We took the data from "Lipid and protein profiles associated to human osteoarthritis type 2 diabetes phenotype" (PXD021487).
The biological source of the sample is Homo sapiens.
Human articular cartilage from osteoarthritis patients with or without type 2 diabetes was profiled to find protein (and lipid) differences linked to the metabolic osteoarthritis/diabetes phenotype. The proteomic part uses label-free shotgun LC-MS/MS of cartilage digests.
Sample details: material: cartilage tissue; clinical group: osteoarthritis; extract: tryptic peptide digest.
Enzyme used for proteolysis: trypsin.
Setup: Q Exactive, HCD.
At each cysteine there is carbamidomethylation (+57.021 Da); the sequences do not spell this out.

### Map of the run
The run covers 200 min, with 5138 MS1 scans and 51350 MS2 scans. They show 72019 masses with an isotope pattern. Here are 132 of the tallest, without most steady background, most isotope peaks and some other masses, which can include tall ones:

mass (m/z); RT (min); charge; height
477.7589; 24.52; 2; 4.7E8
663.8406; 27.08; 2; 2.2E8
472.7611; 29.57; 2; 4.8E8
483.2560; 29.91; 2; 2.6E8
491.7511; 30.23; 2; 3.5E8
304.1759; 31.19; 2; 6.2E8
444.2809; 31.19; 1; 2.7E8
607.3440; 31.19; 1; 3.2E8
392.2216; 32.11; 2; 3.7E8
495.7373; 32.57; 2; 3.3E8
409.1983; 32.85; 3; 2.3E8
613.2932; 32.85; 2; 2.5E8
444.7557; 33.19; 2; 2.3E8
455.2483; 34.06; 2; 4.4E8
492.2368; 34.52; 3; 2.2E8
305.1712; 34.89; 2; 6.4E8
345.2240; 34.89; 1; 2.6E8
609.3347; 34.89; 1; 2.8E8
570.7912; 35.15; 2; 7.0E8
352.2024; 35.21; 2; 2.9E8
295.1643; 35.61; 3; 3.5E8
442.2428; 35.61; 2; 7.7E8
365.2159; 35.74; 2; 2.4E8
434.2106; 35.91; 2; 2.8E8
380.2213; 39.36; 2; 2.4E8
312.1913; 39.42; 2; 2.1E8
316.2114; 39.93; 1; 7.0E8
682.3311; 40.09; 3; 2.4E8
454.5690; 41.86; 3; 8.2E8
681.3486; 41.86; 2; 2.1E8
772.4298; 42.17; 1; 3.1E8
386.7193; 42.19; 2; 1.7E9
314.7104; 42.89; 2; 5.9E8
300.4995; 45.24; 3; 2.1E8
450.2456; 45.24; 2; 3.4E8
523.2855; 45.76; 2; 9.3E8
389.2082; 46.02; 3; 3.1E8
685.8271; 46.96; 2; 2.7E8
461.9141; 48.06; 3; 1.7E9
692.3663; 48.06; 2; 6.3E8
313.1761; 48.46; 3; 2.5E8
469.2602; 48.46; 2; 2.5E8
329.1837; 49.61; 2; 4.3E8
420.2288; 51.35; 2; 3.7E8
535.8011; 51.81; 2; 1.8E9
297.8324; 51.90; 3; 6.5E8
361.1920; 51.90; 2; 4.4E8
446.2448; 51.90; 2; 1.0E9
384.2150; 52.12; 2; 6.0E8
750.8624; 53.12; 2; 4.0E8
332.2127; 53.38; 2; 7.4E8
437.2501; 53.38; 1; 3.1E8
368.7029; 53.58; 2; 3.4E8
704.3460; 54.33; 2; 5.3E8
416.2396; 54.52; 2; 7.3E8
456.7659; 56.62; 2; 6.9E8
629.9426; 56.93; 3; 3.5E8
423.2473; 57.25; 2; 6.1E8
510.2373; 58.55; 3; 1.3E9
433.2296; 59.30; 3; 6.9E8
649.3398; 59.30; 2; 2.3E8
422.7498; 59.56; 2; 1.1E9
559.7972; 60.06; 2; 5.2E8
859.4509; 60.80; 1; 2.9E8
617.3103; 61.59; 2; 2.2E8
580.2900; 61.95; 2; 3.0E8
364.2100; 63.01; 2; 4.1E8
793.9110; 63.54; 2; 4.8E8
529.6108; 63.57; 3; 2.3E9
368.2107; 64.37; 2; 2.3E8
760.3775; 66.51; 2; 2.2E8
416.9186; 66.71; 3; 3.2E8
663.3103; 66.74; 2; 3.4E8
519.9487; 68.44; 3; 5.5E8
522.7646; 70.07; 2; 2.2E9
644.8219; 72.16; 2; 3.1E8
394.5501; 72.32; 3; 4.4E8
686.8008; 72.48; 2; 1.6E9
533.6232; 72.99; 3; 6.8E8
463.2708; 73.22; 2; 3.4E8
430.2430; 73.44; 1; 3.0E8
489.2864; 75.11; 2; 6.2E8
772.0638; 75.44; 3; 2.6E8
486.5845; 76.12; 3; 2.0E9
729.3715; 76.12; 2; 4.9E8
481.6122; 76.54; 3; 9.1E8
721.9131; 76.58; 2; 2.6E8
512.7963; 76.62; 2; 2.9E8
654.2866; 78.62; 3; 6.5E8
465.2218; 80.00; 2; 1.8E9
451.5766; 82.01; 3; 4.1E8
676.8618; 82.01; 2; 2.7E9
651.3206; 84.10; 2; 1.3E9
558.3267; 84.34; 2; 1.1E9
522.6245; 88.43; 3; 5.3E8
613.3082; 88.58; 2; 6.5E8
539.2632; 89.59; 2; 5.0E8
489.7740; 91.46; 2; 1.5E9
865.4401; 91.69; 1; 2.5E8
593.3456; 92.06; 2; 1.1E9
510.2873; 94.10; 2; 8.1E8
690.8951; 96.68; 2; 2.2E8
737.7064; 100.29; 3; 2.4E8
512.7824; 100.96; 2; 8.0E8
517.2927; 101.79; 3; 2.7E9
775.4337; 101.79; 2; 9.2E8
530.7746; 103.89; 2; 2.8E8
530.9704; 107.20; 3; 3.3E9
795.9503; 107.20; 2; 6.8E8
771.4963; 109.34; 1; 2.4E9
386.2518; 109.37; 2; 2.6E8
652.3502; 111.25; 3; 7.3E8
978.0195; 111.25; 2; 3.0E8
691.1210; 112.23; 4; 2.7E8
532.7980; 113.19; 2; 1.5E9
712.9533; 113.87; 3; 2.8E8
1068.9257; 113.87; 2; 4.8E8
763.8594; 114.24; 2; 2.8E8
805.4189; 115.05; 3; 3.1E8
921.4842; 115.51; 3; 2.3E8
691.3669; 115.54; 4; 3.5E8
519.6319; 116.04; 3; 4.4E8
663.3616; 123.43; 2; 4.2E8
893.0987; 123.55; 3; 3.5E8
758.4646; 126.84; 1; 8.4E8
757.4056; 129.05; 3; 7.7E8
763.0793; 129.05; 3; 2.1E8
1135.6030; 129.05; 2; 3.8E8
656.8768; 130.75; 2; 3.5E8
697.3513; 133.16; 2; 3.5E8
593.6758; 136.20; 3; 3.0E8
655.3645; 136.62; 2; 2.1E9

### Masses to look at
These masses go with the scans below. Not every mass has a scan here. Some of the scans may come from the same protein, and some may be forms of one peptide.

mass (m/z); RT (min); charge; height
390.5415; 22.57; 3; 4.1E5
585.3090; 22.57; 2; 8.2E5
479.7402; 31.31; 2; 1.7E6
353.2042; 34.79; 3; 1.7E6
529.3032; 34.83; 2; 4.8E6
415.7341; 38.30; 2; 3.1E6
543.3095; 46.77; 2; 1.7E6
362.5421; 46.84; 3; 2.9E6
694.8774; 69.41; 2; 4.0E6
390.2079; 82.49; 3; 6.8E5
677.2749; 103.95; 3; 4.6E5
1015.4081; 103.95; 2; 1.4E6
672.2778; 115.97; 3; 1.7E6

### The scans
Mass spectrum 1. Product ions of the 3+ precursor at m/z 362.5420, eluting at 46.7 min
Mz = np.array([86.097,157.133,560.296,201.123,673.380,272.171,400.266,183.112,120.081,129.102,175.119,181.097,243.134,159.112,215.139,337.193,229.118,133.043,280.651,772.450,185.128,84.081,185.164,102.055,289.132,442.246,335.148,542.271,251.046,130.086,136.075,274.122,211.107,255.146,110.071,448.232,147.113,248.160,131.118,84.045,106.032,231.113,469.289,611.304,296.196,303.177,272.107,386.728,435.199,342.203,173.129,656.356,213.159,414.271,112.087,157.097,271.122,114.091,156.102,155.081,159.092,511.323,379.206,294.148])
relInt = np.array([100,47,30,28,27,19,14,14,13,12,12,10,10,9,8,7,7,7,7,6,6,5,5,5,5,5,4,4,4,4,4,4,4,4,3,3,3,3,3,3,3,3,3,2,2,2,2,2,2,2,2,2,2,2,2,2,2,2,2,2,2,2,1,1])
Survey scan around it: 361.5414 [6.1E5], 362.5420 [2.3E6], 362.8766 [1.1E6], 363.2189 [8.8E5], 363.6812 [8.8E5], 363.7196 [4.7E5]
Peak assignments:
- y1 +R, 175.12
- y2 +P, 272.17
- y3 +K, 400.27
- y4 +C, 560.30
- y4++, 280.65
- y5 +L, 673.38
- y5++, 337.19
- y6 +V, 772.45
- y6++, 386.73
- b2 +AL, 185.13
- y2-NH3, 255.15
- y5-NH3, 656.36
- y7-H2O++, 442.25
- a2, 157.13
- internal VL-CO, 185.16
- internal EV-CO, 201.12
- internal EV-H2O, 211.11
- internal VL, 213.16
- internal LE-CO, 215.14
- internal EV, 229.12
- internal LE, 243.13
- internal LC, 274.12
- internal CK, 289.13
- internal LEV, 342.20
- imm. E-H2O, 84.05
- imm. K-NH3, 84.08
- imm. L/I, 86.10
- imm. E, 102.06
- imm. R-NH3, 112.09
- imm. C(cam), 133.04
Top candidate: ALEVLCKPR
Certainty: confident
Other possibilities: none close
Protein: Growth/differentiation factor 10 (GDF10, P55107)

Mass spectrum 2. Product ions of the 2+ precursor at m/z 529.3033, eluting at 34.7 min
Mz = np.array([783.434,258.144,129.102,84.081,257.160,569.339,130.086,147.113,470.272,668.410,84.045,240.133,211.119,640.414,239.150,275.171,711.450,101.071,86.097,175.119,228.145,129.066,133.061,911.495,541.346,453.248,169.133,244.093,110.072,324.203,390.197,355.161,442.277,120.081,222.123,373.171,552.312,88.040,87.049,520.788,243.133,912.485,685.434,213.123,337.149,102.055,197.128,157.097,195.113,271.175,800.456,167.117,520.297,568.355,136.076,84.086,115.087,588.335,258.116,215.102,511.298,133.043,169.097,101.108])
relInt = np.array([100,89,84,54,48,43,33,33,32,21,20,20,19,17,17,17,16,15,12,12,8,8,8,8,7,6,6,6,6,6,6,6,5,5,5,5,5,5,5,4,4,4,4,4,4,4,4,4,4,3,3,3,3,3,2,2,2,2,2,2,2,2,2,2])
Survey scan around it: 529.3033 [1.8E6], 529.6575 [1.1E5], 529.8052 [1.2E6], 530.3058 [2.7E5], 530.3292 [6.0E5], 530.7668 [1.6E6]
Peak assignments:
- y1 +K, 147.11
- y2 +Q, 275.17
- y3 +D, 390.20
- y5 +VV, 588.34
- b2 +AR, 228.15
- b4 +LE, 470.27
- b5 +V, 569.34
- b6 +V, 668.41
- b7 +D, 783.43
- b8 +Q, 911.50
- y1-H2O, 129.10
- y1-NH3, 130.09
- y2-H2O, 257.16
- y2-NH3, 258.14
- y3-NH3, 373.17
- b2-NH3, 211.12
- b3-NH3, 324.20
- b4-NH3, 453.25
- b5-NH3, 552.31
- a4, 442.28
- a5, 541.35
- a6, 640.41
- prec-H2O++, 520.30
- prec-NH3++, 520.79
- internal VD, 215.10
- internal LE, 243.13
- internal DQ, 244.09
- imm. E-H2O, 84.05
- imm. K-NH3, 84.08
- imm. L/I, 86.10
- imm. D, 88.04
- imm. Q, 101.07
- imm. K, 101.11
- imm. E, 102.06
Top candidate: ARLEVVDQK
Certainty: confident
Other possibilities: none close
Protein: Growth/differentiation factor 10 (GDF10, P55107)

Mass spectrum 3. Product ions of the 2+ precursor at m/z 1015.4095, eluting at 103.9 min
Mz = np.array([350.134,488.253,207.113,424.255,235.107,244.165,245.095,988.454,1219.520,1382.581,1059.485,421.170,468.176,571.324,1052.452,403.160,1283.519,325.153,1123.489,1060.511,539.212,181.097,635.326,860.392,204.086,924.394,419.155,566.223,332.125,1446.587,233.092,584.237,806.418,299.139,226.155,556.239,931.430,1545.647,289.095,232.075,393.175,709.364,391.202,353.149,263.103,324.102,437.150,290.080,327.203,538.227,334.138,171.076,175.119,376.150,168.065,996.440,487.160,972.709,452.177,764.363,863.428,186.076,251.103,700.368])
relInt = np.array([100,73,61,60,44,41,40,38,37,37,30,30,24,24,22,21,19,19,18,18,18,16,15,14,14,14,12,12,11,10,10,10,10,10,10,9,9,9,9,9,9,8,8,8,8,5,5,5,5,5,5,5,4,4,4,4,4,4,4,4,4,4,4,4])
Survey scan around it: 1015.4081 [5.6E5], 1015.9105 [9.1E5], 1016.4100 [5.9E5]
Peak assignments:
- y2 +PK, 244.17
- y3 +M[Oxidation], 391.20
- y4 +P, 488.25
- y5 +F, 635.33
- y6 +E, 764.36
- y7 +C, 924.39
- y9 +GA, 1052.45
- y10 +A, 1123.49
- y11 +C, 1283.52
- y12 +Y, 1446.59
- b2 +SF, 235.11
- b3 +D, 350.13
- b4 +A, 421.17
- b5 +Y, 584.24
- y2-H2O, 226.16
- y3-CH4SO, 327.20
- y4-CH4SO, 424.26
- y5-CH4SO, 571.32
- y6-CH4SO, 700.37
- y7-CH4SO, 860.39
- y8-CH4SO, 931.43
- y9-CH4SO, 988.45
- y10-CH4SO, 1059.49
- y11-CH4SO, 1219.52
- y12-CH4SO, 1382.58
- y13-CH4SO, 1545.65
- b3-H2O, 332.13
- b4-H2O, 403.16
- b5-H2O, 566.22
- a2, 207.11
- a4, 393.18
- a5, 556.24
- internal CA, 232.08
- internal PM[Oxidation], 245.10
- internal FD, 263.10
- internal CAG, 289.10
- internal CE, 290.08
- internal YC, 324.10
- internal FDA, 334.14
- internal CEF, 437.15
- internal YYC, 487.16
Top candidate: SFDAYYCAGACEFPM[Oxidation]PK
Certainty: confident
Other possibilities: none close
Protein: Growth/differentiation factor 10 (GDF10, P55107)

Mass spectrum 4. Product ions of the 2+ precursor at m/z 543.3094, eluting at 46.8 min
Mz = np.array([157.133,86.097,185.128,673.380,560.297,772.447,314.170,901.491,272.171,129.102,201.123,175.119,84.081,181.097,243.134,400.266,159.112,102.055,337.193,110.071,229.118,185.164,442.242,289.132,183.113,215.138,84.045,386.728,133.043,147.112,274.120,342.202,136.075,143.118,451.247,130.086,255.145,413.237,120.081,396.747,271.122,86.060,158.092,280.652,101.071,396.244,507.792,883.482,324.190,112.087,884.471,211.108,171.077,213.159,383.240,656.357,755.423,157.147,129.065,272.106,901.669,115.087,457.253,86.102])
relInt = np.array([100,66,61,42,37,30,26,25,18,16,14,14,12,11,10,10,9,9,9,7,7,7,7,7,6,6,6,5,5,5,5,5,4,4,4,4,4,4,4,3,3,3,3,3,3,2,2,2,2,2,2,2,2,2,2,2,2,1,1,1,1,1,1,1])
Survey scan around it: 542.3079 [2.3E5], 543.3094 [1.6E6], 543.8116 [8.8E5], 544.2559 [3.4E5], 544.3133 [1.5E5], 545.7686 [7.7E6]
Same neutral mass as scan 1, in a different charge state and at about the same time. The peaks in common include that scan's y2, y3, y4, y4++, y5, y5++, y6 and y6++.
Peak assignments:
- y1 +R, 175.12
- y2 +P, 272.17
- y3 +K, 400.27
- y4 +C, 560.30
- y4++, 280.65
- y5 +L, 673.38
- y5++, 337.19
- y6 +V, 772.45
- y6++, 386.73
- y7 +E, 901.49
- y7++, 451.25
- y8++ +L, 507.79
- b2 +AL, 185.13
- b3 +E, 314.17
- b4 +V, 413.24
- y1-NH3, 158.09
- y2-NH3, 255.15
- y3-NH3, 383.24
- y5-NH3, 656.36
- y6-NH3, 755.42
- y7-H2O, 883.48
- y7-NH3, 884.47
- y7-H2O++, 442.24
- a2, 157.13
- internal VL-CO, 185.16
- internal EV-CO, 201.12
- internal EV-H2O, 211.11
- internal VL, 213.16
- internal LE-CO, 215.14
- internal EV, 229.12
- internal LE, 243.13
- internal LC, 274.12
- internal CK, 289.13
- internal LEV-H2O, 324.19
- internal LEV, 342.20
- imm. E-H2O, 84.05
- imm. K-NH3, 84.08
- imm. L/I, 86.10
- imm. E, 102.06
- imm. R-NH3, 112.09
- imm. C(cam), 133.04
Top candidate: ALEVLCKPR
Certainty: confident
Other possibilities: none close
Protein: Growth/differentiation factor 10 (GDF10, P55107)

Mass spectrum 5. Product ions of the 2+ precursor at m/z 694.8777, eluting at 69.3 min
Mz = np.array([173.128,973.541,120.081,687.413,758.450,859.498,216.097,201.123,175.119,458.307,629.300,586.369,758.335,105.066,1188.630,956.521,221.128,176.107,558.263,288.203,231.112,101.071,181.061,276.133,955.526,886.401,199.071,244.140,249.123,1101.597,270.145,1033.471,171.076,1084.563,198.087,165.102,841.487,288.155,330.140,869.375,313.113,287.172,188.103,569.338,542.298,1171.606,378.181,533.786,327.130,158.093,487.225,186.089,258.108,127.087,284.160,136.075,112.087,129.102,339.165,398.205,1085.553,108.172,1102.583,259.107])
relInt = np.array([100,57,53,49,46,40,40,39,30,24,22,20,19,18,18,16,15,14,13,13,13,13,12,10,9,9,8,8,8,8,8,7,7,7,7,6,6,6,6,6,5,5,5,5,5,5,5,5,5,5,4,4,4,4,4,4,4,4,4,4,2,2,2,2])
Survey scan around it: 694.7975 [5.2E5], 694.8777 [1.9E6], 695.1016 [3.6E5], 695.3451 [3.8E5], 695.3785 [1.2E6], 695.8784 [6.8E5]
Peak assignments:
- y1 +R, 175.12
- y2 +L, 288.20
- y4 +GL, 458.31
- y5 +Q, 586.37
- y6 +T, 687.41
- y7 +A, 758.45
- y8 +T, 859.50
- y9 +N, 973.54
- y10 +Q, 1101.60
- y11 +S, 1188.63
- b2 +SL, 201.12
- b3 +S, 288.16
- y1-NH3, 158.09
- y5-NH3, 569.34
- y8-H2O, 841.49
- y9-H2O, 955.53
- y9-NH3, 956.52
- y10-NH3, 1084.56
- y10-H2O++, 542.30
- y11-NH3, 1171.61
- b3-H2O, 270.15
- b4-H2O, 398.21
- a2, 173.13
- internal QG, 186.09
- internal SQ-CO, 188.10
- internal SQ-H2O, 198.09
- internal SQ, 216.10
- internal SQN, 330.14
- imm. Q, 101.07
- imm. R-NH3, 112.09
Top candidate: SLSQNTATQGLLR
Certainty: confident
Other possibilities: none close
Protein: Growth/differentiation factor 10 (GDF10, P55107)

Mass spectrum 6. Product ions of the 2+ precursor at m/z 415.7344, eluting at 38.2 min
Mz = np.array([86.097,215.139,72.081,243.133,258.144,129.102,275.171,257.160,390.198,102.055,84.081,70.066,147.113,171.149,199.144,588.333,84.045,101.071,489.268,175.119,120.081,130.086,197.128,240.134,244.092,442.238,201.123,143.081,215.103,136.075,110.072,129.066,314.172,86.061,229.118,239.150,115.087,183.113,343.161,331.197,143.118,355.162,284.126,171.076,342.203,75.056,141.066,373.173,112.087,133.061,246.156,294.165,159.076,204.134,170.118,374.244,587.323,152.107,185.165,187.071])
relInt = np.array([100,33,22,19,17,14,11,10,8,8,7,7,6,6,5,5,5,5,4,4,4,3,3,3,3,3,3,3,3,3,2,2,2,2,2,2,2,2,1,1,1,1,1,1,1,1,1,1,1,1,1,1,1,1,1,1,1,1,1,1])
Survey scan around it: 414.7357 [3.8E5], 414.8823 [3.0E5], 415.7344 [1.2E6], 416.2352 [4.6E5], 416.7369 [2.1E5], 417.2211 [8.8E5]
Against scan 2, this peptide measures about 227.14 Da lighter. Recurring here: that scan's y1, y2, y3 and y5. Moved by the same mass: scan 2's b4 to 243.13 (b2 here), b5 to 342.20 (b3 here).
Peak assignments:
- y1 +K, 147.11
- y2 +Q, 275.17
- y3 +D, 390.20
- y4 +V, 489.27
- y5 +V, 588.33
- b2 +LE, 243.13
- b3 +V, 342.20
- y1-H2O, 129.10
- y1-NH3, 130.09
- y2-H2O, 257.16
- y2-NH3, 258.14
- y3-NH3, 373.17
- a2, 215.14
- internal VV-CO, 171.15
- internal VV, 199.14
- internal EV-CO, 201.12
- internal VD, 215.10
- internal EV, 229.12
- internal DQ, 244.09
- internal VVD, 314.17
- internal VDQ, 343.16
- imm. V, 72.08
- imm. E-H2O, 84.05
- imm. K-NH3, 84.08
- imm. L/I, 86.10
- imm. Q, 101.07
- imm. E, 102.06
Top candidate: LEVVDQK
Certainty: confident
Other possibilities: none close
Protein: Growth/differentiation factor 10 (GDF10, P55107)

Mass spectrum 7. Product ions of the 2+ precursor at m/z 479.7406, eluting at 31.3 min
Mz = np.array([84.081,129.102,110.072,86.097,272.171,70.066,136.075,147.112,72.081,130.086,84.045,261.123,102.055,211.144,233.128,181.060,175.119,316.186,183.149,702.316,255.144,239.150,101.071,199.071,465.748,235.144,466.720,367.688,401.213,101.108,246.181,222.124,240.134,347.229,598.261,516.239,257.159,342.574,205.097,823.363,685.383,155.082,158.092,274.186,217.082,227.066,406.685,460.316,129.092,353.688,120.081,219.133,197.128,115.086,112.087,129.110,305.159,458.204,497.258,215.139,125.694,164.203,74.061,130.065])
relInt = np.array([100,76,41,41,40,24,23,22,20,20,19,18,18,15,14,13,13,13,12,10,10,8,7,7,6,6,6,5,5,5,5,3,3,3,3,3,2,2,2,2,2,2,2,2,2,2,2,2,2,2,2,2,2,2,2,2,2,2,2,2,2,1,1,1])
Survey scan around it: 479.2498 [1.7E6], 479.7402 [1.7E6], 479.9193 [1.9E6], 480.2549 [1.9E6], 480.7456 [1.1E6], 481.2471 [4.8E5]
Peak assignments:
- y1 +R, 175.12
- y2 +P, 272.17
- y3 +E, 401.21
- y4 +D, 516.24
- y5 +W, 702.32
- b2 +KQ, 257.16
- y1-NH3, 158.09
- y2-NH3, 255.14
- y6-H2O++, 406.69
- b2-H2O, 239.15
- b2-NH3, 240.13
- a1, 101.11
- imm. P, 70.07
- imm. E-H2O, 84.05
- imm. K-NH3, 84.08
- imm. Q, 101.07
- imm. E, 102.06
- imm. R-NH3, 112.09
Top candidate: KQWDEPR
Certainty: confident
Other possibilities: none close
Protein: Growth/differentiation factor 10 (GDF10, P55107)

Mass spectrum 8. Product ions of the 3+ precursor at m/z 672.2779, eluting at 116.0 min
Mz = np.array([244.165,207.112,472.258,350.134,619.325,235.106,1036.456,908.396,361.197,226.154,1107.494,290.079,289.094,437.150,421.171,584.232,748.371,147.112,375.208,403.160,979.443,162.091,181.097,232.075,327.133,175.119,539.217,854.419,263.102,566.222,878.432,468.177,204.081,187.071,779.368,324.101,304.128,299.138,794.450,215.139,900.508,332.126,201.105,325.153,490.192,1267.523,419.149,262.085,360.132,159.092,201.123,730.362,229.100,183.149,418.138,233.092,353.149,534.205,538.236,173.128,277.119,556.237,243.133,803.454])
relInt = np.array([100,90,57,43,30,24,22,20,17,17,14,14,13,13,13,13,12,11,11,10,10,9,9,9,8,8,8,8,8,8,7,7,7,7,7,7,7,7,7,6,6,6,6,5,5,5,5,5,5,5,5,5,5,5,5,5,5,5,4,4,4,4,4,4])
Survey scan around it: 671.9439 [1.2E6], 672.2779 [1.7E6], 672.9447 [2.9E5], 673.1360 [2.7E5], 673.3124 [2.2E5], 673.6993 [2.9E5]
Peak assignments:
- y1 +K, 147.11
- y2 +P, 244.17
- y3 +M, 375.21
- y4 +P, 472.26
- y5 +F, 619.33
- y6 +E, 748.37
- y7 +C, 908.40
- y8 +A, 979.44
- y9 +G, 1036.46
- y10 +A, 1107.49
- y11 +C, 1267.52
- b2 +SF, 235.11
- b3 +D, 350.13
- b4 +A, 421.17
- b5 +Y, 584.23
- y2-H2O, 226.15
- y6-H2O, 730.36
- b3-H2O, 332.13
- b4-H2O, 403.16
- b5-H2O, 566.22
- a2, 207.11
- a5, 556.24
- internal DA, 187.07
- internal PM-CO, 201.11
- internal CA-CO, 204.08
- internal PM, 229.10
- internal CA, 232.08
- internal CE-CO, 262.09
- internal FD, 263.10
- internal EF, 277.12
- internal CAG, 289.09
- internal CE, 290.08
- internal YY-CO, 299.14
- internal YC, 324.10
- internal YY, 327.13
- internal CAGA, 360.13
- internal GACE, 418.14
- internal CEF, 437.15
Top candidate: SFDAYYCAGACEFPMPK at M+1
Certainty: confident
Other possibilities: none close
Protein: Growth/differentiation factor 10 (GDF10, P55107)

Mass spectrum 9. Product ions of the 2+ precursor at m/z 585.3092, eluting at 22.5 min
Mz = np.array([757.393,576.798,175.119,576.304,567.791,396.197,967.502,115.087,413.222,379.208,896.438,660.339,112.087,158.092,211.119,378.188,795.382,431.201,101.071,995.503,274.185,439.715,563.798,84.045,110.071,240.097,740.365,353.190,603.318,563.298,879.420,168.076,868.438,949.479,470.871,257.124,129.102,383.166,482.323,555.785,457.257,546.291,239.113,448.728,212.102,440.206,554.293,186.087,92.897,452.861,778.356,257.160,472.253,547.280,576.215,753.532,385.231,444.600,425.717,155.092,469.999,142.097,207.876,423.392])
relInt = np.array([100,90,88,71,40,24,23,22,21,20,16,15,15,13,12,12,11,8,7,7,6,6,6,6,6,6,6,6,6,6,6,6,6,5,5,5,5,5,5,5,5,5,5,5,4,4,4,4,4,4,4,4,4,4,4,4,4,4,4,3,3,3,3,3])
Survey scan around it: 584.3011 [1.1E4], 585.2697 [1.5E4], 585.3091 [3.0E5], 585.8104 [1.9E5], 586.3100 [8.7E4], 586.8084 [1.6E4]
Peak assignments:
- y1 +R, 175.12
- y2 +V, 274.19
- y5 +GNT, 546.29
- y6 +G, 603.32
- y7 +G, 660.34
- y8 +P, 757.39
- y8++, 379.21
- y9++ +R, 457.26
- b2 +QG, 186.09
- b3 +A, 257.12
- b4 +R, 413.22
- b9, 795.38
- b10 +T, 896.44
- b10++, 448.73
- b11 +V, 995.50
- y2-NH3, 257.16
- y4-NH3, 472.25
- y8-NH3, 740.37
- y10-NH3, 967.50
- b2-H2O, 168.08
- b3-H2O, 239.11
- b3-NH3, 240.10
- b4-NH3, 396.20
- b9-NH3, 778.36
- b10-NH3, 879.42
- b10-H2O++, 439.72
- b10-NH3++, 440.21
- a1, 101.07
- a2, 158.09
- a4, 385.23
- a10, 868.44
- prec-H2O++, 576.30
- prec-NH3++, 576.80
- internal PGG, 212.10
- internal PGGGN, 383.17
- imm. Q-NH3, 84.05
- imm. R-NH3, 112.09
Top candidate: QGARPGGGNTVR
Certainty: confident
Other possibilities: none close
Protein: Growth/differentiation factor 10 (GDF10, P55107)

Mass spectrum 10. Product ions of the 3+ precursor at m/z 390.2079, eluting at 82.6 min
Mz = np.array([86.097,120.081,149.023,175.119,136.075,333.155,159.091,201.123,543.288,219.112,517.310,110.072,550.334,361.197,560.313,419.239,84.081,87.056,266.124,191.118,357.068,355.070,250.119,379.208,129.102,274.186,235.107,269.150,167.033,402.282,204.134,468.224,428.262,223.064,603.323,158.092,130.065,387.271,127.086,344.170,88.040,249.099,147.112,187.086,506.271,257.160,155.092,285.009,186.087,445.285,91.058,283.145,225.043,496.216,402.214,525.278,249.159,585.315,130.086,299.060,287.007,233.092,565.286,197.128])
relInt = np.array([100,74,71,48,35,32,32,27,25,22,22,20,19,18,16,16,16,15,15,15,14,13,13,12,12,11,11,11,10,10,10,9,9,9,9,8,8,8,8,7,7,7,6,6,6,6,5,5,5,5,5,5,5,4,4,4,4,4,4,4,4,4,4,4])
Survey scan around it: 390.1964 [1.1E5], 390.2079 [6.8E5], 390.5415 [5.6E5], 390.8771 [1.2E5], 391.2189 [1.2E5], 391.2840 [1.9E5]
Peak assignments:
- y1 +R, 175.12
- y3 +PF, 419.24
- y4 +S, 506.27
- y5 +P, 603.32
- b2 +HQ, 266.12
- b3 +L, 379.21
- b4 +W, 565.29
- b4++, 283.15
- y1-NH3, 158.09
- y3-NH3, 402.21
- y5-H2O, 585.32
- b2-NH3, 249.10
- b3-H2O, 361.20
- internal WPSP, 468.22
- internal QLWP, 525.28
- imm. L/I, 86.10
- imm. H, 110.07
- imm. F, 120.08
- imm. W, 159.09
Top candidate: HQLWPSPFR at M+1
Certainty: confident
Other possibilities: none close
Protein: Growth/differentiation factor 10 (GDF10, P55107)

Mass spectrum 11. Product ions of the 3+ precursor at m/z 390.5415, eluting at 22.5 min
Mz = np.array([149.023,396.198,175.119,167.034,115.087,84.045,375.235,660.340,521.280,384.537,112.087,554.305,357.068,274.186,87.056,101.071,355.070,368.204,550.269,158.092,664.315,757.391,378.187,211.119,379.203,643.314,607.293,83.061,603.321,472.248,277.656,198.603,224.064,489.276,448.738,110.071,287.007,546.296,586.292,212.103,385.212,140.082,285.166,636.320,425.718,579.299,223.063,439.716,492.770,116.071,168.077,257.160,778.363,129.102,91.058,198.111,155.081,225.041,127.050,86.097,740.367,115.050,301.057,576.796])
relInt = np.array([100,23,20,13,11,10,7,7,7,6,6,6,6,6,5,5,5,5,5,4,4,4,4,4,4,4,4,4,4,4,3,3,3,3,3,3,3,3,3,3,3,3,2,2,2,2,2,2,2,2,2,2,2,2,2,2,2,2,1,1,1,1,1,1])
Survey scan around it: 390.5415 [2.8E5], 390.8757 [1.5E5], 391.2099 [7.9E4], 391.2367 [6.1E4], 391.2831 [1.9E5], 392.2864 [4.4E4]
The same neutral mass as scan 9, in a different charge state and at about the same time. The peaks in common include scan 9's y1, y2, y5, y6, y7, y8 and y8++.
Peak assignments:
- y1 +R, 175.12
- y2 +V, 274.19
- y3 +T, 375.24
- y4 +N, 489.28
- y5 +G, 546.30
- y6 +G, 603.32
- y7 +G, 660.34
- y8 +P, 757.39
- y8++, 379.20
- y10++ +AR, 492.77
- y11++ +G, 521.28
- y2-NH3, 257.16
- y4-NH3, 472.25
- y6-NH3, 586.29
- y7-NH3, 643.31
- y8-NH3, 740.37
- y9-NH3++, 448.74
- b2-H2O, 168.08
- b4-NH3, 396.20
- b4-H2O++, 198.11
- b4-NH3++, 198.60
- b6-NH3, 550.27
- b7-NH3, 607.29
- b8-NH3, 664.32
- b9-NH3, 778.36
- b10-H2O++, 439.72
- a1, 101.07
- a2, 158.09
- prec-H2O+++, 384.54
- internal PGG, 212.10
- internal GAR, 285.17
- internal RPGG, 368.20
- imm. Q-NH3, 84.05
- imm. N, 87.06
- imm. R-NH3, 112.09
Top candidate: QGARPGGGNTVR
Certainty: confident
Other possibilities: none close
Protein: Growth/differentiation factor 10 (GDF10, P55107)

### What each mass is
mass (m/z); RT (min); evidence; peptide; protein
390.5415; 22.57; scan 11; QGARPGGGNTVR; GDF10
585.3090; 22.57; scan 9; QGARPGGGNTVR; GDF10
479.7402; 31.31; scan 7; KQWDEPR; GDF10
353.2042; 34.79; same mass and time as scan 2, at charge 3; ARLEVVDQK; GDF10
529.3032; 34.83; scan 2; ARLEVVDQK; GDF10
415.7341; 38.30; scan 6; LEVVDQK; GDF10
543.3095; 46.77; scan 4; ALEVLCKPR; GDF10
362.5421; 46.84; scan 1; ALEVLCKPR; GDF10
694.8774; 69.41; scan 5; SLSQNTATQGLLR; GDF10
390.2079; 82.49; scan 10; HQLWPSPFR at M+1; GDF10
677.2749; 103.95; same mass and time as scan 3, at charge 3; SFDAYYCAGACEFPM[Oxidation]PK; GDF10
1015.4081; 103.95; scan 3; SFDAYYCAGACEFPM[Oxidation]PK; GDF10
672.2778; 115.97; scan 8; SFDAYYCAGACEFPMPK at M+1; GDF10

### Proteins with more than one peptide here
- Scans 1, 2, 3, 4, 5, 6, 7, 8, 9, 10 and 11: 8 peptides of Growth/differentiation factor 10 (GDF10, P55107). These scans cover residues 89-100, 104-112, 145-153, 176-188, 321-329, 368-374 and 399-415 of its 478 residues.